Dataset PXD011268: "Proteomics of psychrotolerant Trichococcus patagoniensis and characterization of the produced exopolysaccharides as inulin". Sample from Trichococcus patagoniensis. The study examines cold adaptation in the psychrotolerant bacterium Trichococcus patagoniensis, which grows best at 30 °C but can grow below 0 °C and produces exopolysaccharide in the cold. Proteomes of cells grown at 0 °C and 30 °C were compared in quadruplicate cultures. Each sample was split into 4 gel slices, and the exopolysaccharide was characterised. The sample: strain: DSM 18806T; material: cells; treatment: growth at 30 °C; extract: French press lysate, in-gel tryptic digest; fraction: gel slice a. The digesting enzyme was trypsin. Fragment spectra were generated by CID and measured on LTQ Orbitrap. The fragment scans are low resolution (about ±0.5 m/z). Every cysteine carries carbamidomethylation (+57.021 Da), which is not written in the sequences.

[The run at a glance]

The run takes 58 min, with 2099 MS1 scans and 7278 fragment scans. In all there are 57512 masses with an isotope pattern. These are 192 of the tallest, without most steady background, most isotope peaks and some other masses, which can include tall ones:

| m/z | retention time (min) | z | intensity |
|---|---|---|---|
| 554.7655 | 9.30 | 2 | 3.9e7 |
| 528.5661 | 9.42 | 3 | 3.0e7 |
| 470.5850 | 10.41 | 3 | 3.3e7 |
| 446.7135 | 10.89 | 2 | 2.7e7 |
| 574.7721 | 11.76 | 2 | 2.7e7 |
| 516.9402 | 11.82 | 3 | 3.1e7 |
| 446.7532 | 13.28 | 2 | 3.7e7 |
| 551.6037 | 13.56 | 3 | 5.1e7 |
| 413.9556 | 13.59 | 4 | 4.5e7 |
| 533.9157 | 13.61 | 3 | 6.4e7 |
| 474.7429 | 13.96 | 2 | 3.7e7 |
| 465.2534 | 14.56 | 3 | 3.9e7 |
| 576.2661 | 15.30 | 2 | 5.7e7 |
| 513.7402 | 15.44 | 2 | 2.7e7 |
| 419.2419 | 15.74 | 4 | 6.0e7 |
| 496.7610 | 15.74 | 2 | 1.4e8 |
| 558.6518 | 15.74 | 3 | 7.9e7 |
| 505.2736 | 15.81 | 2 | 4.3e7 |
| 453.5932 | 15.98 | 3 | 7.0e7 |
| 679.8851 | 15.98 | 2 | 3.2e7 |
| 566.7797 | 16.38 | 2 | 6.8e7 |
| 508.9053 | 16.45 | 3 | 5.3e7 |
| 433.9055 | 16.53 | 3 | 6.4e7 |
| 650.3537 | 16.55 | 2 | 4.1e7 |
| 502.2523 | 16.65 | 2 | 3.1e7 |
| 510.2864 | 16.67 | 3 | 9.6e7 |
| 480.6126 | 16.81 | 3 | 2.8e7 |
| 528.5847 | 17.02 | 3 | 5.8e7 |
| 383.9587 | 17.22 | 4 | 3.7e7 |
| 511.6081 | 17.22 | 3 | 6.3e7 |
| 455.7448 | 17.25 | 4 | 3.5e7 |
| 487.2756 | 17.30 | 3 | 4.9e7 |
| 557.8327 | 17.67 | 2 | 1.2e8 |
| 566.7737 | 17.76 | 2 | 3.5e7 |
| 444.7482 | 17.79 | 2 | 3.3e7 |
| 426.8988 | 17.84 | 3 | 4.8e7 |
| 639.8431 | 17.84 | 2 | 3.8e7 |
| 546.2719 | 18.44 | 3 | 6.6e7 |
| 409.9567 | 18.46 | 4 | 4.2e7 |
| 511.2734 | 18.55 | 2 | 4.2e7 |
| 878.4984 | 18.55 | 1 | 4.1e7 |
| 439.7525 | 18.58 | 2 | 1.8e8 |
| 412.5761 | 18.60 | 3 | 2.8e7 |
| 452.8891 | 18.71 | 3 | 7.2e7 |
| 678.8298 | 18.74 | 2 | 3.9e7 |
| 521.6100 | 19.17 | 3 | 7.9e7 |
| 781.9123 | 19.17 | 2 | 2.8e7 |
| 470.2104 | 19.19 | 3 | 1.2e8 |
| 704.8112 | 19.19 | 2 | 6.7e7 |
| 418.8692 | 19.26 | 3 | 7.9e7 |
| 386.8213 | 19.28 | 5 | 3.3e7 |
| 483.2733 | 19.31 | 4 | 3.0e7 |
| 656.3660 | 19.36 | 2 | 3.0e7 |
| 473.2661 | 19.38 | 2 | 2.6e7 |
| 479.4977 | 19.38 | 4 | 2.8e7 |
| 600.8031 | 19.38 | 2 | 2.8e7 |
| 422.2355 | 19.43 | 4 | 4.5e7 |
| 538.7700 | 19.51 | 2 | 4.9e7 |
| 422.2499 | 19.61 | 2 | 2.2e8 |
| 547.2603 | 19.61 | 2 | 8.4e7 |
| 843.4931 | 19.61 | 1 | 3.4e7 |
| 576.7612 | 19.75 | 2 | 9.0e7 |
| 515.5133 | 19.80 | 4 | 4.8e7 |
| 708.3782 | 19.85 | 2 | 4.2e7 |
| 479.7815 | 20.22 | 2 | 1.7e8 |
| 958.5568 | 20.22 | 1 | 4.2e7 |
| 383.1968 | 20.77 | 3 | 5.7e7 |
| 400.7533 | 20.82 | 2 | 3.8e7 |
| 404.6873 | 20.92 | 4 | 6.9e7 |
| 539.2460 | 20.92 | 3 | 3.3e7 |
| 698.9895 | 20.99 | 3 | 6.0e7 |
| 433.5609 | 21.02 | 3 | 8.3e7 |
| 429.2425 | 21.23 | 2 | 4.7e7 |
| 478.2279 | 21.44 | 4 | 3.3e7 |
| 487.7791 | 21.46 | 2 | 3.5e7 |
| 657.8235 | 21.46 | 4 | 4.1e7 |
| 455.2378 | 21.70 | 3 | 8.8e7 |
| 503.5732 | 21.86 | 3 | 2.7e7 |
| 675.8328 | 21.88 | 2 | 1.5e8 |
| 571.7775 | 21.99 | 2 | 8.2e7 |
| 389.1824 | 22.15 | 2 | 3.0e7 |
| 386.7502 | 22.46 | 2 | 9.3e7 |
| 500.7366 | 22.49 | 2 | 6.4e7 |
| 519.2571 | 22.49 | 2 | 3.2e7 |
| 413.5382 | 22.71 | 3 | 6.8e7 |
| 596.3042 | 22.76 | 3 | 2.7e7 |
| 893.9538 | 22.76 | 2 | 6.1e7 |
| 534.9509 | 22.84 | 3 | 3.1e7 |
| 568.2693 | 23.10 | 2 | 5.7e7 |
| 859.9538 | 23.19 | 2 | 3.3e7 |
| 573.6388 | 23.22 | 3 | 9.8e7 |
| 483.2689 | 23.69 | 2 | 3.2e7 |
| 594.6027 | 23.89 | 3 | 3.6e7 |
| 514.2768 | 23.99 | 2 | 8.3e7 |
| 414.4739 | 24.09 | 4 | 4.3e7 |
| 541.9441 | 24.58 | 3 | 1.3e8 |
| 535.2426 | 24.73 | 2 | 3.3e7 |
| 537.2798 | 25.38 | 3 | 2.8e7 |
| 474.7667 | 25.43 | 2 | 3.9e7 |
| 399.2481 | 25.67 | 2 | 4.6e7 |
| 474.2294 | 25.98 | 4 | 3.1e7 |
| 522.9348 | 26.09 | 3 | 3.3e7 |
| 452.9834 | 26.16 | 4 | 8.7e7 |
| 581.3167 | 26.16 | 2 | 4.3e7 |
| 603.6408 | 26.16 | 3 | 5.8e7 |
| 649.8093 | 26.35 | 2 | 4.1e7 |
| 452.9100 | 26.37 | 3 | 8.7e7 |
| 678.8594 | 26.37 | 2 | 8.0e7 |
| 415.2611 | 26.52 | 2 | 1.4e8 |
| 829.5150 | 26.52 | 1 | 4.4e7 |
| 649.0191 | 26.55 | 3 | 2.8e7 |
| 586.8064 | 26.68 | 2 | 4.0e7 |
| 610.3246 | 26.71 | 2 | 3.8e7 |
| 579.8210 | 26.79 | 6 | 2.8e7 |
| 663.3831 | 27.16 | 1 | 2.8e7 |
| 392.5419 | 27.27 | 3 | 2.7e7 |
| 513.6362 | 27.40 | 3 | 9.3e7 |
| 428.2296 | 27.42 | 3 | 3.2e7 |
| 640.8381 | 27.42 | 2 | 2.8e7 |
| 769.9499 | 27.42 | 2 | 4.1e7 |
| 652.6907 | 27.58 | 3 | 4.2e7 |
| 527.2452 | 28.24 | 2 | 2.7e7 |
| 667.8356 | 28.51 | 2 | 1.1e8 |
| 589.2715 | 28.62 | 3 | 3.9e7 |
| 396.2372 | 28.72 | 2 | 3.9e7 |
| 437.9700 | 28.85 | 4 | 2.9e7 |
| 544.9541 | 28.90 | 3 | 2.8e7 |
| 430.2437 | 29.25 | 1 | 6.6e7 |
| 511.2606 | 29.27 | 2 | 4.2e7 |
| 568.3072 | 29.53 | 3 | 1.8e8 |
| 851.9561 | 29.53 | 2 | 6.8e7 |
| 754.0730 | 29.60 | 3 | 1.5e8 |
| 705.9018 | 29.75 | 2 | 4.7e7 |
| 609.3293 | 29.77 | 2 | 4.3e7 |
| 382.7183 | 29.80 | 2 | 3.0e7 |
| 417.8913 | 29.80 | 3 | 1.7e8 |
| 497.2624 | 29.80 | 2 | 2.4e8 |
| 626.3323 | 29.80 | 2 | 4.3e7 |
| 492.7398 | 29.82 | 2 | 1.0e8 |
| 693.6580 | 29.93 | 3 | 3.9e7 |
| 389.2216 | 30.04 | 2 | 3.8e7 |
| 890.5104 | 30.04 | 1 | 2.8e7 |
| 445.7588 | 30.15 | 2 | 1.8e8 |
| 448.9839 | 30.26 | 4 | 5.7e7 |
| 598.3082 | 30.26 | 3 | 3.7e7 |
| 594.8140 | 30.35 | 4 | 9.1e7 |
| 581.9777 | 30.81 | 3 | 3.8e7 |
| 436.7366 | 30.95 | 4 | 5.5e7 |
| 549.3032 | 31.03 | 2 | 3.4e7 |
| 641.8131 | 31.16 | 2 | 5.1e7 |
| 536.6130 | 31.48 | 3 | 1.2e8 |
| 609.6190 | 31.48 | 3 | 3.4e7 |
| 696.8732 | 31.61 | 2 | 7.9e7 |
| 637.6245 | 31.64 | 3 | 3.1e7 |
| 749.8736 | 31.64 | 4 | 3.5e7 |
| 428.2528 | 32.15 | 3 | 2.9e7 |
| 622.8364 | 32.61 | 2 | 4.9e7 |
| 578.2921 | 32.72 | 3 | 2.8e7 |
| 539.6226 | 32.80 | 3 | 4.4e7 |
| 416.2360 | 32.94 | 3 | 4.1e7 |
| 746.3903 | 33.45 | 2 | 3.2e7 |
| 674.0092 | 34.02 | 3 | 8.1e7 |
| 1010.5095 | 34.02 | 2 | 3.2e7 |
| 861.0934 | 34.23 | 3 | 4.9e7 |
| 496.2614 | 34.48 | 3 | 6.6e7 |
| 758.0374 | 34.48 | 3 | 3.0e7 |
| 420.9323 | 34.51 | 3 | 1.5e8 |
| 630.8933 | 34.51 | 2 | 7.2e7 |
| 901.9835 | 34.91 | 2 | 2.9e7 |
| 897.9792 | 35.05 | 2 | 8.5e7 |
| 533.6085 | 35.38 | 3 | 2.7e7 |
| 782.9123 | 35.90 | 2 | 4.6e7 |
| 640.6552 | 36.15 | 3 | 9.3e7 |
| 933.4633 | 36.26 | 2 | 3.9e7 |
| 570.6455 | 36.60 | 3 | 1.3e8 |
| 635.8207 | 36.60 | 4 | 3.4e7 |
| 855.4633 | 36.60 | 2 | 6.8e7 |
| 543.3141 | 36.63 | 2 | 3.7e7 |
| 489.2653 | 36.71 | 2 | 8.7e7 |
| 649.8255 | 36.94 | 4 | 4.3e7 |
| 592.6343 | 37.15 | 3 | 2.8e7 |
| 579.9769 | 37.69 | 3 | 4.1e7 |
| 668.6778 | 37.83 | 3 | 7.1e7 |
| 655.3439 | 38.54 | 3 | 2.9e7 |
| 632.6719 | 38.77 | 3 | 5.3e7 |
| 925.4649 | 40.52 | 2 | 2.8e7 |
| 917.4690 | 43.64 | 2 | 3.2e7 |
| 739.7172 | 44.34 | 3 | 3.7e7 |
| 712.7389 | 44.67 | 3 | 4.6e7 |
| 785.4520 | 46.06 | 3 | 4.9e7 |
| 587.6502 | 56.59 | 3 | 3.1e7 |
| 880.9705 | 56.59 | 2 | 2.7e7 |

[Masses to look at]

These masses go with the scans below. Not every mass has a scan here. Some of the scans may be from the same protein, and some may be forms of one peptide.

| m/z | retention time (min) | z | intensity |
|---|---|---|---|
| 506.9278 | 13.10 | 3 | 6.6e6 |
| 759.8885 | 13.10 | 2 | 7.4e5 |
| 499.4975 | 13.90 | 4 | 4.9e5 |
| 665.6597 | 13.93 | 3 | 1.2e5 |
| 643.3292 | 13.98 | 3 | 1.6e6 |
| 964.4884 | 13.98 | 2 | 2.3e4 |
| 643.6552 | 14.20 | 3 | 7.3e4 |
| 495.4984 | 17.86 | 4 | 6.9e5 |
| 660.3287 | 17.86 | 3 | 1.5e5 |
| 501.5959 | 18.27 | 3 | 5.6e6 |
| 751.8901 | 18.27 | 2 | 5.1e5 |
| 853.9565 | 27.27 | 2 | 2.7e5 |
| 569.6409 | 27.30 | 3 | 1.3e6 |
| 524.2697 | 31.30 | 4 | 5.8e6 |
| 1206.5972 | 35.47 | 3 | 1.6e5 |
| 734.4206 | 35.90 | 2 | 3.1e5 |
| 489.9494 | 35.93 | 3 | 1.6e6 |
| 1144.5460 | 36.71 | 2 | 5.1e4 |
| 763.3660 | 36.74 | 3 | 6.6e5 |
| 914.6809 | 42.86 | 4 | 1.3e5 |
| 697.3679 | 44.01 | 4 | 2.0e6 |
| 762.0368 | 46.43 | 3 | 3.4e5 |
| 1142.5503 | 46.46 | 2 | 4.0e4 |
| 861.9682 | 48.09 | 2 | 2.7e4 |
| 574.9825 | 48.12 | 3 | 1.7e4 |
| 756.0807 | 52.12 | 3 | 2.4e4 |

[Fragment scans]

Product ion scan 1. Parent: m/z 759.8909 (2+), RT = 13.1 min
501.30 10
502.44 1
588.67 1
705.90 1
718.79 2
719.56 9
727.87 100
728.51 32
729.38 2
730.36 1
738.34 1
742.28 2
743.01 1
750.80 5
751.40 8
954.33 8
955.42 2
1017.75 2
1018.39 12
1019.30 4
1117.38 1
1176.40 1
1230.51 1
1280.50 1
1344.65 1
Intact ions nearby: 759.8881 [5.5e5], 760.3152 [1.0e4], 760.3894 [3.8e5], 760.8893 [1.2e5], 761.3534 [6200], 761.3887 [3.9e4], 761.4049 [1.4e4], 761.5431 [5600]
Peaks accounted for: y4 = 501.30 | b8 = 1018.39 | b10 = 1230.51 | b11 = 1344.65 | b6-H2O = 738.34 | p-H2O 2+ = 750.80 | y4 iso1 = 502.44
Top candidate: LTREQQM(+15.99)DVINR (prob. 0.90)
Source protein: Formate acetyltransferase (C8U37_10827, A0A2T5IKY9)

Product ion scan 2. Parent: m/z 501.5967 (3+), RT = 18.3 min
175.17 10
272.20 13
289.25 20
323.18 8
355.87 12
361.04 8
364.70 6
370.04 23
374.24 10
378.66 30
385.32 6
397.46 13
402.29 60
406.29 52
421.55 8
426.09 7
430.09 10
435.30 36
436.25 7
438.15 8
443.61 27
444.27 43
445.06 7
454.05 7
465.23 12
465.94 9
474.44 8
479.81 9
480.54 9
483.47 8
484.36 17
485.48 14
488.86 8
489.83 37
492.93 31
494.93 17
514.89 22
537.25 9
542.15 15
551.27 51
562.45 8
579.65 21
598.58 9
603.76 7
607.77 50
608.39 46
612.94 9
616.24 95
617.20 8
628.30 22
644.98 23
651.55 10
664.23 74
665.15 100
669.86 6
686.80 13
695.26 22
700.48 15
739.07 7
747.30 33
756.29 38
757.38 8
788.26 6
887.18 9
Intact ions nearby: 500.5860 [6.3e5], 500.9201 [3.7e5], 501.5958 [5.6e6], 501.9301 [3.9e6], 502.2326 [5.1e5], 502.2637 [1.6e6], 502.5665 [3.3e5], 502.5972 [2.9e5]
Peaks accounted for: y1 = 175.17 | y2 = 289.25 | y3 = 402.29 | y5 = 616.24 | y6 = 747.30 | y6 2+ = 374.24 | y7 2+ = 438.15 | y10 2+ = 644.98 | y11 2+ = 695.26 | b5 = 628.30 | b6 = 756.29 | b6 2+ = 378.66 | b7 2+ = 444.27 | b9 2+ = 551.27 | b10 2+ = 607.77 | b11 2+ = 665.15 | b7-H2O 2+ = 435.30 | y5 iso1 = 617.20 | b6 iso1 = 757.38
Top candidate: LTREQQMDVINR (prob. 0.99)
Source protein: Formate acetyltransferase (C8U37_10827, A0A2T5IKY9)

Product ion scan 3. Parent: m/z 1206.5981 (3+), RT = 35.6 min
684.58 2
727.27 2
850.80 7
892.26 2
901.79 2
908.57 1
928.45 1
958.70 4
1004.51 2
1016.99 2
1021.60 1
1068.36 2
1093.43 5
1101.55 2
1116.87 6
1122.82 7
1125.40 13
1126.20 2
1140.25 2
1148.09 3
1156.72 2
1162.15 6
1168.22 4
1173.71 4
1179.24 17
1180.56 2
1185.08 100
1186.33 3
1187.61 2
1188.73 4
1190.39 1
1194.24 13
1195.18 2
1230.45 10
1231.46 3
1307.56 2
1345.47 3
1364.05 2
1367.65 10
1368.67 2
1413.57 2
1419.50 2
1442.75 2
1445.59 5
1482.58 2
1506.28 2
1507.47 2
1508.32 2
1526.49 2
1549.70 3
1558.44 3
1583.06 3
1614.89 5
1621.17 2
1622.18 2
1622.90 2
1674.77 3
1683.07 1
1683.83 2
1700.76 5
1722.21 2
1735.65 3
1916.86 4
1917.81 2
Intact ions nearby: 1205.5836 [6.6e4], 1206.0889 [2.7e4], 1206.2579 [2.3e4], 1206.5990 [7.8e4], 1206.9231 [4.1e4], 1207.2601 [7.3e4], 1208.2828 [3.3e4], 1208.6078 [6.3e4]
Peaks accounted for: y6 = 727.27 | y8 = 1004.51 | y10 = 1230.45 | y11 = 1367.65 | y12 = 1482.58 | y14 = 1700.76 | y14 2+ = 850.80 | b17 = 1916.86 | b20 2+ = 1125.40 | b21 2+ = 1194.24 | b25 2+ = 1445.59 | b21-H2O 2+ = 1185.08 | y10 iso1 = 1231.46 | y11 iso1 = 1368.67 | b17 iso1 = 1917.81
Top candidate: GGHHLNVNVFNRETLLDAM(+15.99)DHPENYPQLTIR at M+1 (prob. 0.85) / GGHHLNVNVFN(+0.98)RETLLDAM(+15.99)DHPENYPQLTIR (prob. 0.10)
A deamidated peptide is hard to tell from a heavier isotope of the unmodified one.
Source protein: Formate acetyltransferase (C8U37_10827, A0A2T5IKY9)

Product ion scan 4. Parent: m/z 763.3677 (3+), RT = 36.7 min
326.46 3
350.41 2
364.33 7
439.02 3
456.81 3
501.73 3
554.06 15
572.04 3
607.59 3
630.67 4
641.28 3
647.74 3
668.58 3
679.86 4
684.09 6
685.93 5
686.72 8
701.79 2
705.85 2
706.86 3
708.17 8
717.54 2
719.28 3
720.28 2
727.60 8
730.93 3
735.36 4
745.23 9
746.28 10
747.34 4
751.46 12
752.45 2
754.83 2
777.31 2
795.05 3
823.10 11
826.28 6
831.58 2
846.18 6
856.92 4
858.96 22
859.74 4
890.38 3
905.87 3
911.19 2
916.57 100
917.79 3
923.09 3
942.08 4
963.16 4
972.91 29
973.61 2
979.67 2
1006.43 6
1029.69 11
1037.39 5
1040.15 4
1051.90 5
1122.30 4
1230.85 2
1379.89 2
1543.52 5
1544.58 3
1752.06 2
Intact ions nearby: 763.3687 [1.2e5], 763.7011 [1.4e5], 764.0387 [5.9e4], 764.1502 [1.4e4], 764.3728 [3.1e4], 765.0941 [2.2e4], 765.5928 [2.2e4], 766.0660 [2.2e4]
Peaks accounted for: y6 = 727.60 | y6 2+ = 364.33 | y7 = 890.38 | y13 2+ = 823.10 | y14 2+ = 858.96 | y15 2+ = 916.57 | y16 2+ = 972.91 | y17 2+ = 1029.69 | y17 3+ = 686.72
Top candidate: ETLLDAM(+31.99)DHPENYPQLTIR (prob. 0.85)
Source protein: Formate acetyltransferase (C8U37_10827, A0A2T5IKY9)

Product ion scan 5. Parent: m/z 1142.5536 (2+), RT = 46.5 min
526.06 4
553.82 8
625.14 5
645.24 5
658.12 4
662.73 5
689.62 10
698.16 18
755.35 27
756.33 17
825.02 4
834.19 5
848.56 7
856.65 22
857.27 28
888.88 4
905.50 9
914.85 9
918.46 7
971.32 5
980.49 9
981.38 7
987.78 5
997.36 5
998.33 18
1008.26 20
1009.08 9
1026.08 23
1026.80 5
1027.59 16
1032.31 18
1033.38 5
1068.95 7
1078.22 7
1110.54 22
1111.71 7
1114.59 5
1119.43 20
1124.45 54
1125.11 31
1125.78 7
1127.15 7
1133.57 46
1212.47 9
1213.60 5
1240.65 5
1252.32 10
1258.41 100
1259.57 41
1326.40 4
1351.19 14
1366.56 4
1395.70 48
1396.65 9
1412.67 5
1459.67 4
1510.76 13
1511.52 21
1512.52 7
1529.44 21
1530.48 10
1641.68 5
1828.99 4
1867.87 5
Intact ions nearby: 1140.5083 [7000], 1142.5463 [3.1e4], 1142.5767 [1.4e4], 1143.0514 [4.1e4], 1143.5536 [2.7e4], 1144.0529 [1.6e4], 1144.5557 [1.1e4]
Compared with scan 4, this peptide measures about 3.99 Da lighter. Moved by the same mass, divided by the ion's charge: scan 4's y14 2+ to 857.27, y15 2+ to 914.85, y17 2+ to 1027.59.
Peaks accounted for: y5 = 658.12 | y6 = 755.35 | y7 = 918.46 | y8 = 1032.31 | y10 = 1258.41 | y11 = 1395.70 | y11 2+ = 698.16 | y12 = 1510.76 | y13 = 1641.68 | y14 2+ = 857.27 | y15 2+ = 914.85 | y17 2+ = 1027.59 | b9 = 1026.08 | b11 = 1252.32 | b12 = 1366.56 | b13 = 1529.44 | b16 = 1867.87 | y15-H2O 2+ = 905.50 | y18-H2O 2+ = 1068.95 | b6-H2O = 625.14 | b9-H2O = 1008.26 | b13-H2O = 1511.52 | a9 = 998.33 | p-H2O 2+ = 1133.57 | y6 iso1 = 756.33 | b9-H2O iso1 = 1009.08 | y8 iso1 = 1033.38 | y10 iso1 = 1259.57 | y11 iso1 = 1396.65 | b13 iso1 = 1530.48
Top candidate: ETLLDAMDHPENYPQLT(+27.99)IR (prob. 0.85)
Source protein: Formate acetyltransferase (C8U37_10827, A0A2T5IKY9)

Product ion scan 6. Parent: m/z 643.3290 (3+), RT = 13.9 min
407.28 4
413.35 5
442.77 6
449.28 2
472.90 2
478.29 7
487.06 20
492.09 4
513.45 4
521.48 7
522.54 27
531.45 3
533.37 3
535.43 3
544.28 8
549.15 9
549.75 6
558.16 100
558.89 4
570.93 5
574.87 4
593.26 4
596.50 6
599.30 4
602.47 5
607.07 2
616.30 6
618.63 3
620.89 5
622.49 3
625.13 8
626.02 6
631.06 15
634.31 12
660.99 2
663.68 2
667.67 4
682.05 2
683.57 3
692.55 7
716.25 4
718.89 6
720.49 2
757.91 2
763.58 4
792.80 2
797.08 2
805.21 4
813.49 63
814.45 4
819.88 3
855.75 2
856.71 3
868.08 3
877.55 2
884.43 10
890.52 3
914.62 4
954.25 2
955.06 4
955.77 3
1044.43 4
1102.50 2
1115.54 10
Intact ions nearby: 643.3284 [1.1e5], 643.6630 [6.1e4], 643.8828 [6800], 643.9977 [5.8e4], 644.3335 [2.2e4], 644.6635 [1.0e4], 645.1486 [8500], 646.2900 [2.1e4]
Peaks accounted for: y8 = 884.43 | b11 2+ = 487.06 | b12 = 1044.43 | b12 2+ = 522.54 | b13 = 1115.54 | b13 2+ = 558.16 | b13-H2O 2+ = 549.15 | y7 or b18 2+ = 813.49
Top candidate: AHAPAAAPSAQAAPNGEIQR (prob. 0.90)
Source protein: DNA-directed DNA polymerase (C8U37_11627, A0A2T5IFR8)

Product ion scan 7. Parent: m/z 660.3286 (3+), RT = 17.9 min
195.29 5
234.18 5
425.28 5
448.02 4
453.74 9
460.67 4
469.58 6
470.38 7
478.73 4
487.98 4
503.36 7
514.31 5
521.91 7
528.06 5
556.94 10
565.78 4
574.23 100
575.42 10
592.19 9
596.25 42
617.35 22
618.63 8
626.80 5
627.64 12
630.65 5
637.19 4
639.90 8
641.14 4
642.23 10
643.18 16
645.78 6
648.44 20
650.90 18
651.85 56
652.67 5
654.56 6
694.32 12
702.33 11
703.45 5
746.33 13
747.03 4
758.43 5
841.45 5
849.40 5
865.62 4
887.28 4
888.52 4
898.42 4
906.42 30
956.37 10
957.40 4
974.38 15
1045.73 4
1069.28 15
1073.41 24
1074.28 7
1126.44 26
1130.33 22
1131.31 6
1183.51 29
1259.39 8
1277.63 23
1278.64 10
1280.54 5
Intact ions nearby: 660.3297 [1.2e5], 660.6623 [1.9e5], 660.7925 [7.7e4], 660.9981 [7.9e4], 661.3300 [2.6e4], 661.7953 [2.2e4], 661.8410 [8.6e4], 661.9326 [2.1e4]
Peaks accounted for: y5 = 574.23 | y6 = 702.33 | y7 = 849.40 | y7 2+ = 425.28 | y8 = 906.42 | y8 2+ = 453.74 | y9 2+ = 503.36 | y14 2+ = 746.33 | y17 3+ = 617.35 | b8 = 887.28 | b9 = 974.38 | b10 = 1073.41 | b11 2+ = 565.78 | b12 = 1277.63 | b9-H2O = 956.37 | b9-H2O 2+ = 478.73 | b11-H2O 2+ = 556.94 | b13-H2O 2+ = 694.32 | b17-H2O 3+ = 596.25 | y5 iso1 = 575.42 | b10 iso1 = 1074.28 | b12 iso1 = 1278.64
Top candidate: ETTRPSNTSVGFKPNMGR (prob. 0.90)
Source protein: DNA-directed DNA polymerase (C8U37_11627, A0A2T5IFR8)

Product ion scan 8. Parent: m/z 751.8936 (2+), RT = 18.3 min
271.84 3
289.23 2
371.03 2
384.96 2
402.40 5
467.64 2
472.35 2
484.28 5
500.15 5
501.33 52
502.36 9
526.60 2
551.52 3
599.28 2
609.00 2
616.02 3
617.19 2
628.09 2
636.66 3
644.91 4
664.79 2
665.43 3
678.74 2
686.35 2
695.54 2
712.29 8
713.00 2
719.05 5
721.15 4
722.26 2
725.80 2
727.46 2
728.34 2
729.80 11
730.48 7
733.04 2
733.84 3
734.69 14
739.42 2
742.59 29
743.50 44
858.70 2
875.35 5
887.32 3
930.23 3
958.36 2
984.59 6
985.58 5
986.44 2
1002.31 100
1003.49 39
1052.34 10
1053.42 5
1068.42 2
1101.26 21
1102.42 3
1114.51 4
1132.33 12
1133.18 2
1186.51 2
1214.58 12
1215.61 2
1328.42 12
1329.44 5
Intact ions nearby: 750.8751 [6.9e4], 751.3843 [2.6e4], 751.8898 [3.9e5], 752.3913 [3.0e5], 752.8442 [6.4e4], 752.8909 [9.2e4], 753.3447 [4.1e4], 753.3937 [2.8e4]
Relative to scan 1, this peptide measures about 15.99 Da lighter. Shared peaks include that scan's y4. Moved by the same mass: scan 1's b8 to 1002.31, b10 to 1214.58, b11 to 1328.42.
Peaks accounted for: y4 = 501.33 | y7 = 875.35 | y9 = 1132.33 | y10 2+ = 644.91 | b3 = 371.03 | b4 = 500.15 | b5 = 628.09 | b7 = 887.32 | b8 = 1002.31 | b9 = 1101.26 | b10 = 1214.58 | b11 = 1328.42 | y4-NH3 = 484.28 | y9-H2O = 1114.51 | a10 = 1186.51 | p-H2O 2+ = 742.59 | y4 iso1 = 502.36 | b9 iso1 = 1102.42 | y9 iso1 = 1133.18 | b10 iso1 = 1215.61 | b11 iso1 = 1329.44
Top candidate: LTREQQMDVINR (prob. 0.99)
Source protein: Formate acetyltransferase (C8U37_10827, A0A2T5IKY9)

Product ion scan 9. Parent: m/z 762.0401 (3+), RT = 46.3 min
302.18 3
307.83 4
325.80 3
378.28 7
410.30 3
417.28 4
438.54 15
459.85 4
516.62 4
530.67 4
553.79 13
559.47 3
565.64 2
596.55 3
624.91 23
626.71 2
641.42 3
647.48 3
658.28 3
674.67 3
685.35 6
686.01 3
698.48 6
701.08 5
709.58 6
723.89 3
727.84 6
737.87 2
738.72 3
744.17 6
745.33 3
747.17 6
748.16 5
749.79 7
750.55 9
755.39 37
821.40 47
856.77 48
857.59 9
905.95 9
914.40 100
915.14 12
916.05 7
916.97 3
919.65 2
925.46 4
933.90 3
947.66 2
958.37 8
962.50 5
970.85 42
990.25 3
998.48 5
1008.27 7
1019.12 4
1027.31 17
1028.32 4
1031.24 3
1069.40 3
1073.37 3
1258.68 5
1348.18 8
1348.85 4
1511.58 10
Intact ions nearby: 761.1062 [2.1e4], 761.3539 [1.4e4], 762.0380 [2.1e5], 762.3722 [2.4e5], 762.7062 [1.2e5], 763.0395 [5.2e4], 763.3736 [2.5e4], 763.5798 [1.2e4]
The same neutral mass as scan 5, in a different charge state and at about the same time. Recurring here: that scan's y5, y6, y10, y11 2+, y15 2+ and y17 2+.
Peaks accounted for: y3 = 417.28 | y5 = 658.28 | y6 = 755.39 | y6 2+ = 378.28 | y10 = 1258.68 | y11 2+ = 698.48 | y13 2+ = 821.40 | y14 2+ = 856.77 | y15 2+ = 914.40 | y16 2+ = 970.85 | y17 2+ = 1027.31 | b11 2+ = 626.71 | y5-NH3 = 641.42 | b13-H2O = 1511.58
Top candidate: ETLLDAMDHPENYPQLT(+27.99)IR (prob. 0.85)
Source protein: Formate acetyltransferase (C8U37_10827, A0A2T5IKY9)

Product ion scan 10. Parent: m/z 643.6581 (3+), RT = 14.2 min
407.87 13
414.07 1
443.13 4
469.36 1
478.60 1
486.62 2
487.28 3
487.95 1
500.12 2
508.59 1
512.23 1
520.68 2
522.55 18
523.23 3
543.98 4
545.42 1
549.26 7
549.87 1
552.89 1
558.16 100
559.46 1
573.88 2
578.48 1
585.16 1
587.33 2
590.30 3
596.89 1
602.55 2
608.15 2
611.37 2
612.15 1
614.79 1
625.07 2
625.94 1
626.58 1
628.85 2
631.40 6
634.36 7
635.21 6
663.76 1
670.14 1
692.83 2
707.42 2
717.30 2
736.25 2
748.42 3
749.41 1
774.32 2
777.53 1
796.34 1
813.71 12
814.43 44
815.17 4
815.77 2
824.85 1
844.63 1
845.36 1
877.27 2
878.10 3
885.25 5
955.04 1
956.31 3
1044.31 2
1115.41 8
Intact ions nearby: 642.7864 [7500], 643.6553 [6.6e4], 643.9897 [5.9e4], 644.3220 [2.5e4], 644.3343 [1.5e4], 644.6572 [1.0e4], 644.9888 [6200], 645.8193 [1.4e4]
Compared with scan 6, this peptide measures about 0.99 Da heavier. Recurring here: scan 6's b11 2+, b12 2+, b13 and b13 2+.
Peaks accounted for: y6 = 717.30 | y7 = 814.43 | y7 2+ = 407.87 | y8 = 885.25 | y8 2+ = 443.13 | y9 = 956.31 | b7 = 590.30 | b11 2+ = 487.28 | b12 2+ = 522.55 | b13 = 1115.41 | b13 2+ = 558.16 | b18 2+ = 813.71 | b19 2+ = 878.10 | b13-H2O 2+ = 549.26 | b17-H2O 2+ = 748.42
Top candidate: AHAPAAAPSAQAAPN(+0.98)GEIQR (prob. 0.98)
Source protein: DNA-directed DNA polymerase (C8U37_11627, A0A2T5IFR8)

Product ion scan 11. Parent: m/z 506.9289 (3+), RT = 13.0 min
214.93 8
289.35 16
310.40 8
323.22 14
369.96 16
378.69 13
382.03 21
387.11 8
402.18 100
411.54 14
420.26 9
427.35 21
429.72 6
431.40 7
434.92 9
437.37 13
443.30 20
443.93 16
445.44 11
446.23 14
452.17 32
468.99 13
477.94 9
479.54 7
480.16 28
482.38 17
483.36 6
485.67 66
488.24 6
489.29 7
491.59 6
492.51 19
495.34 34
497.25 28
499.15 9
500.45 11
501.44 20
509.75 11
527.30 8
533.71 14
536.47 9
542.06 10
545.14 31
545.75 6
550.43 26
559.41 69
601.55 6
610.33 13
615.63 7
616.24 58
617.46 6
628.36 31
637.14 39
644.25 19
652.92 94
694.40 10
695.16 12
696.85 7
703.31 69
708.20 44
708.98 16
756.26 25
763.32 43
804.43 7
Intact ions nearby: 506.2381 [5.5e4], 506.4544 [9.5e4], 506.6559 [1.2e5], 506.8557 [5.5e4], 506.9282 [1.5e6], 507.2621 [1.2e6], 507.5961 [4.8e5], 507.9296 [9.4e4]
Compared with scan 2, the neutral mass is about 16.00 Da heavier. Shared peaks include that scan's b5, b6, b6 2+, y3 and y5. Moved by the same mass, divided by the ion's charge: scan 2's b7 2+ to 452.17, b9 2+ to 559.41, b10 2+ to 615.63, y6 to 763.32, y6 2+ to 382.03.
Peaks accounted for: y3 = 402.18 | y5 = 616.24 | y6 = 763.32 | y6 2+ = 382.03 | y7 2+ = 446.23 | y10 2+ = 652.92 | y11 2+ = 703.31 | b2 = 214.93 | b5 = 628.36 | b6 = 756.26 | b6 2+ = 378.69 | b7 2+ = 452.17 | b8 2+ = 509.75 | b9 2+ = 559.41 | b10 2+ = 615.63 | b5-H2O = 610.33
Top candidate: LTREQQM(+15.99)DVINR (prob. 0.99)
Source protein: Formate acetyltransferase (C8U37_10827, A0A2T5IKY9)

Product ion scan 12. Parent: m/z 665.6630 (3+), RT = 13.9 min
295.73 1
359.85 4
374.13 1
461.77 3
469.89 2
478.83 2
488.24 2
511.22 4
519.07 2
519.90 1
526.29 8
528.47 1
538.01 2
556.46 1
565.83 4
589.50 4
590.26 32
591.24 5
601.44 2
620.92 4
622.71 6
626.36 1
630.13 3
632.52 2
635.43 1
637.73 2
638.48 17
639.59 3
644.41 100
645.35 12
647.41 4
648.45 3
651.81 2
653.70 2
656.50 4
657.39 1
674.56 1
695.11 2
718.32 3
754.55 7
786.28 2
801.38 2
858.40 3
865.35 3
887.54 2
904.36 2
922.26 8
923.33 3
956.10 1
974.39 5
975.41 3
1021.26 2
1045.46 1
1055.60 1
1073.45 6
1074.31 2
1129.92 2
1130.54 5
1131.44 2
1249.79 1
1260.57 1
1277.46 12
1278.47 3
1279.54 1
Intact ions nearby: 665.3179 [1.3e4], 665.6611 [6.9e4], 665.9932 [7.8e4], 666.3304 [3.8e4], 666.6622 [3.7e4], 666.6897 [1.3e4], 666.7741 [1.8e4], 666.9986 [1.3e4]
Compared with scan 7, the neutral mass is about 16.00 Da heavier. Shared peaks include scan 7's b9, b10, b11 2+ and b12. Shifted by that mass, divided by the ion's charge: scan 7's y5 to 590.26, y6 to 718.32, y7 to 865.35, y8 to 922.26, y8 2+ to 461.77.
Peaks accounted for: y5 = 590.26 | y6 = 718.32 | y7 = 865.35 | y8 = 922.26 | y8 2+ = 461.77 | y9 2+ = 511.22 | y14 2+ = 754.55 | b4 = 488.24 | b9 = 974.39 | b10 = 1073.45 | b11 = 1130.54 | b11 2+ = 565.83 | b12 = 1277.46 | y5 iso1 = 591.24 | y8 iso1 = 923.33 | b9 iso1 = 975.41 | b10 iso1 = 1074.31 | b11 iso1 = 1131.44 | b12 iso1 = 1278.47
Top candidate: ETTRPSNTSVGFKPNM(+15.99)GR (prob. 0.90)
Source protein: DNA-directed DNA polymerase (C8U37_11627, A0A2T5IFR8)

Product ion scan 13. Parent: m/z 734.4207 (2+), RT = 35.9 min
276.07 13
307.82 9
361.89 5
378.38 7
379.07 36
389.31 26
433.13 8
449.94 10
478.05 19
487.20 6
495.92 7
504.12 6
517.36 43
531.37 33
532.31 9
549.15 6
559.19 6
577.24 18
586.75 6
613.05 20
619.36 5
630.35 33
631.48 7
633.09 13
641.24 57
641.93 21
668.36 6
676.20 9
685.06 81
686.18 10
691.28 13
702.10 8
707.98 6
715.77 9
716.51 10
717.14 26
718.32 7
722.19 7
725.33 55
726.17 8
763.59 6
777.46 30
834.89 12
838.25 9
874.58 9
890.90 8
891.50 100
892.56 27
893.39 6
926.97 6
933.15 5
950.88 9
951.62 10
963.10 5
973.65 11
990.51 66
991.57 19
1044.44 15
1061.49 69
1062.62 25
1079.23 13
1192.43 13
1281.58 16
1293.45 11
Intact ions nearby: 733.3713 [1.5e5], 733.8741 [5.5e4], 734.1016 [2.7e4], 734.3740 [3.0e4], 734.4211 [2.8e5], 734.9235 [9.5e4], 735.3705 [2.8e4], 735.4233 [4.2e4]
Peaks accounted for: y2 = 276.07 | y4 = 517.36 | y5 = 630.35 | y6 = 777.46 | y7 = 891.50 | y8 = 990.51 | y8 2+ = 495.92 | y9 = 1061.49 | y9 2+ = 531.37 | y10 2+ = 613.05 | y11 = 1281.58 | y11 2+ = 641.24 | y12 2+ = 685.06 | b5 = 478.05 | b6 = 577.24 | b7 = 691.28 | b8 = 838.25 | b9 = 951.62 | b11 = 1192.43 | b12 = 1293.45 | b6-H2O = 559.19 | a4 = 379.07 | a6 = 549.15 | y3 or y6 2+ = 389.31 | p-H2O 2+ = 725.33 | y5 iso1 = 631.48 | y7 iso1 = 892.56 | y8 iso1 = 991.57 | y9 iso1 = 1062.62
Top candidate: VSGYAVNFIKLTR (prob. 0.99)
Source protein: Formate acetyltransferase (C8U37_10827, A0A2T5IKY9)

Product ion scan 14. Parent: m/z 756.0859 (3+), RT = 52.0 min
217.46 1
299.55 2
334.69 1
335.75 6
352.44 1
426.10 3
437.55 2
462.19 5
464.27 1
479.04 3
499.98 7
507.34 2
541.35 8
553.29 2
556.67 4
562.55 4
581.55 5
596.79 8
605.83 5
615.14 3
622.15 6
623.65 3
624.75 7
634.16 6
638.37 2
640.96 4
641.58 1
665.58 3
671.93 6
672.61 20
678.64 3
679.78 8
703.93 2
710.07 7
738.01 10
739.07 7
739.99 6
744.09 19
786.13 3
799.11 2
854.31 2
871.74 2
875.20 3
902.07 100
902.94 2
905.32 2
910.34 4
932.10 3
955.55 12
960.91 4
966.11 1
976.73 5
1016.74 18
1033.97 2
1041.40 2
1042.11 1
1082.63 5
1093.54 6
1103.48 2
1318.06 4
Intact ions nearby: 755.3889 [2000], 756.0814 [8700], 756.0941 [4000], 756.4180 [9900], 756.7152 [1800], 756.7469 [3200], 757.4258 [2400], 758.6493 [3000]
Peaks accounted for: y16 2+ = 902.07 | y18 2+ = 1016.74 | b4 = 464.27 | b12 2+ = 703.93 | y9-H2O = 955.55
Top candidate: FSTQPDIYLEVLAVKLSQSK (prob. 0.90)
Source protein: DNA-directed DNA polymerase (C8U37_11627, A0A2T5IFR8)

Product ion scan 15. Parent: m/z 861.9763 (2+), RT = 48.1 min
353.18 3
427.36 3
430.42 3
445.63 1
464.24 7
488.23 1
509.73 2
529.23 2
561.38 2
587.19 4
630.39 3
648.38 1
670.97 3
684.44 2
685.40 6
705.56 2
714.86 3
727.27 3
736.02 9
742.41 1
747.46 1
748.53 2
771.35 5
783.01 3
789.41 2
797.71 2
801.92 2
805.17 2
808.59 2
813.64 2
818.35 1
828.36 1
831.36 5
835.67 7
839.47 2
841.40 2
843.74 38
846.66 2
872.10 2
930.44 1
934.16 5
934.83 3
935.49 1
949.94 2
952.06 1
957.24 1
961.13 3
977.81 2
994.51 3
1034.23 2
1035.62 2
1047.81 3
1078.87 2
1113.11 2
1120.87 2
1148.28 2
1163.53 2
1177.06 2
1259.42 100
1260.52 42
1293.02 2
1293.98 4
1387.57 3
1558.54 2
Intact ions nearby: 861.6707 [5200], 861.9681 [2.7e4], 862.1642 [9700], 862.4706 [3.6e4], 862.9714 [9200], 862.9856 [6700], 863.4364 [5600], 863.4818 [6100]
Peaks accounted for: y4 = 430.42 | y9 = 1047.81 | y11 = 1259.42 | y11 2+ = 630.39 | b4 = 464.24 | b7 = 789.41 | y13-H2O 2+ = 736.02 | y11 iso1 = 1260.52
Top candidate: FSTQPDIYLEVLAVK (prob. 0.99)
Source protein: DNA-directed DNA polymerase (C8U37_11627, A0A2T5IFR8)

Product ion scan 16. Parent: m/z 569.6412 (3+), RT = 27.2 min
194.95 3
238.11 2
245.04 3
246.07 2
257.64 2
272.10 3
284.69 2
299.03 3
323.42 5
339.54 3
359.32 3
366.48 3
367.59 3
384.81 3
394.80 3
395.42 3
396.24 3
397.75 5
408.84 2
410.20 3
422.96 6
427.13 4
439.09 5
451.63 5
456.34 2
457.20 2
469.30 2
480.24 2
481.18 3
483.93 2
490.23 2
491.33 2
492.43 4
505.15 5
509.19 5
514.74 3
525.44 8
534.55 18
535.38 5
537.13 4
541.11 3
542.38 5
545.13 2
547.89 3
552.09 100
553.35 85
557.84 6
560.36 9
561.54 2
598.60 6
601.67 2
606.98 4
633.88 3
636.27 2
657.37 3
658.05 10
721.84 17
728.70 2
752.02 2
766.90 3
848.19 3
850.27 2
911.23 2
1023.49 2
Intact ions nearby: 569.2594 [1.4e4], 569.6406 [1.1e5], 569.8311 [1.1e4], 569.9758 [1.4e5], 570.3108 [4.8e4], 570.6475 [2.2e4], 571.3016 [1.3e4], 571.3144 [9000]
Peaks accounted for: y3 = 359.32 | y12 2+ = 658.05 | y13 2+ = 721.84 | b10 2+ = 553.35 | b14 2+ = 766.90
Top candidate: TYQILGEATKQDLAR (prob. 0.99)
Source protein: DNA-directed DNA polymerase (C8U37_11627, A0A2T5IFR8)

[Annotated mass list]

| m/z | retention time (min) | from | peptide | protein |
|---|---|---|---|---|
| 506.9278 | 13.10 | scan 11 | LTREQQM(+15.99)DVINR | Formate acetyltransferase (A0A2T5IKY9) |
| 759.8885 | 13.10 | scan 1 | LTREQQM(+15.99)DVINR | Formate acetyltransferase (A0A2T5IKY9) |
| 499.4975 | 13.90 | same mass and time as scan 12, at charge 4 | ETTRPSNTSVGFKPNM(+15.99)GR | DNA-directed DNA polymerase (A0A2T5IFR8) |
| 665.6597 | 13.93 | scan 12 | ETTRPSNTSVGFKPNM(+15.99)GR | DNA-directed DNA polymerase (A0A2T5IFR8) |
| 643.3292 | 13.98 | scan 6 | AHAPAAAPSAQAAPNGEIQR | DNA-directed DNA polymerase (A0A2T5IFR8) |
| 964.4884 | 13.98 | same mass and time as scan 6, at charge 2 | AHAPAAAPSAQAAPNGEIQR | DNA-directed DNA polymerase (A0A2T5IFR8) |
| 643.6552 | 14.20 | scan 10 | AHAPAAAPSAQAAPN(+0.98)GEIQR | DNA-directed DNA polymerase (A0A2T5IFR8) |
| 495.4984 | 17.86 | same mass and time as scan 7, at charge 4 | ETTRPSNTSVGFKPNMGR | DNA-directed DNA polymerase (A0A2T5IFR8) |
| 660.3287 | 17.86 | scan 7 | ETTRPSNTSVGFKPNMGR | DNA-directed DNA polymerase (A0A2T5IFR8) |
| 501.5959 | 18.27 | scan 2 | LTREQQMDVINR | Formate acetyltransferase (A0A2T5IKY9) |
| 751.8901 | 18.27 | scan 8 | LTREQQMDVINR | Formate acetyltransferase (A0A2T5IKY9) |
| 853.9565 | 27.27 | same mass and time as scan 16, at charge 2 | TYQILGEATKQDLAR | DNA-directed DNA polymerase (A0A2T5IFR8) |
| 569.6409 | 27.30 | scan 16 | TYQILGEATKQDLAR | DNA-directed DNA polymerase (A0A2T5IFR8) |
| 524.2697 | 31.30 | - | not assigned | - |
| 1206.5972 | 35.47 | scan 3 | GGHHLNVNVFNRETLLDAM(+15.99)DHPENYPQLTIR at M+1 | Formate acetyltransferase (A0A2T5IKY9) |
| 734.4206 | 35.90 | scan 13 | VSGYAVNFIKLTR | Formate acetyltransferase (A0A2T5IKY9) |
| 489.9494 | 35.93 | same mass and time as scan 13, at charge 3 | VSGYAVNFIKLTR | Formate acetyltransferase (A0A2T5IKY9) |
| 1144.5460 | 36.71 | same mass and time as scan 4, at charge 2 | ETLLDAM(+31.99)DHPENYPQLTIR | Formate acetyltransferase (A0A2T5IKY9) |
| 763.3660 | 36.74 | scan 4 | ETLLDAM(+31.99)DHPENYPQLTIR | Formate acetyltransferase (A0A2T5IKY9) |
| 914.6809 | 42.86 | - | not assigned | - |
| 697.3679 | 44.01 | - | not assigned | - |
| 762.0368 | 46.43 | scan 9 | ETLLDAMDHPENYPQLT(+27.99)IR | Formate acetyltransferase (A0A2T5IKY9) |
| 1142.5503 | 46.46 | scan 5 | ETLLDAMDHPENYPQLT(+27.99)IR | Formate acetyltransferase (A0A2T5IKY9) |
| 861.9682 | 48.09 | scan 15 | FSTQPDIYLEVLAVK | DNA-directed DNA polymerase (A0A2T5IFR8) |
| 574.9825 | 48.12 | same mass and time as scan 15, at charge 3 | FSTQPDIYLEVLAVK | DNA-directed DNA polymerase (A0A2T5IFR8) |
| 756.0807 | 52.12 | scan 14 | FSTQPDIYLEVLAVKLSQSK | DNA-directed DNA polymerase (A0A2T5IFR8) |

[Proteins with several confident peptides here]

- Scans 1, 2, 3, 4, 5, 8, 9, 11 and 13: 4 peptides of Formate acetyltransferase (C8U37_10827, A0A2T5IKY9). These scans cover residues 684-736 of its 742 residues.
- Scans 6, 7, 10, 12, 14, 15 and 16: 5 peptides of DNA-directed DNA polymerase (C8U37_11627, A0A2T5IFR8). These scans cover residues 342-381 and 420-452 of its 647 residues.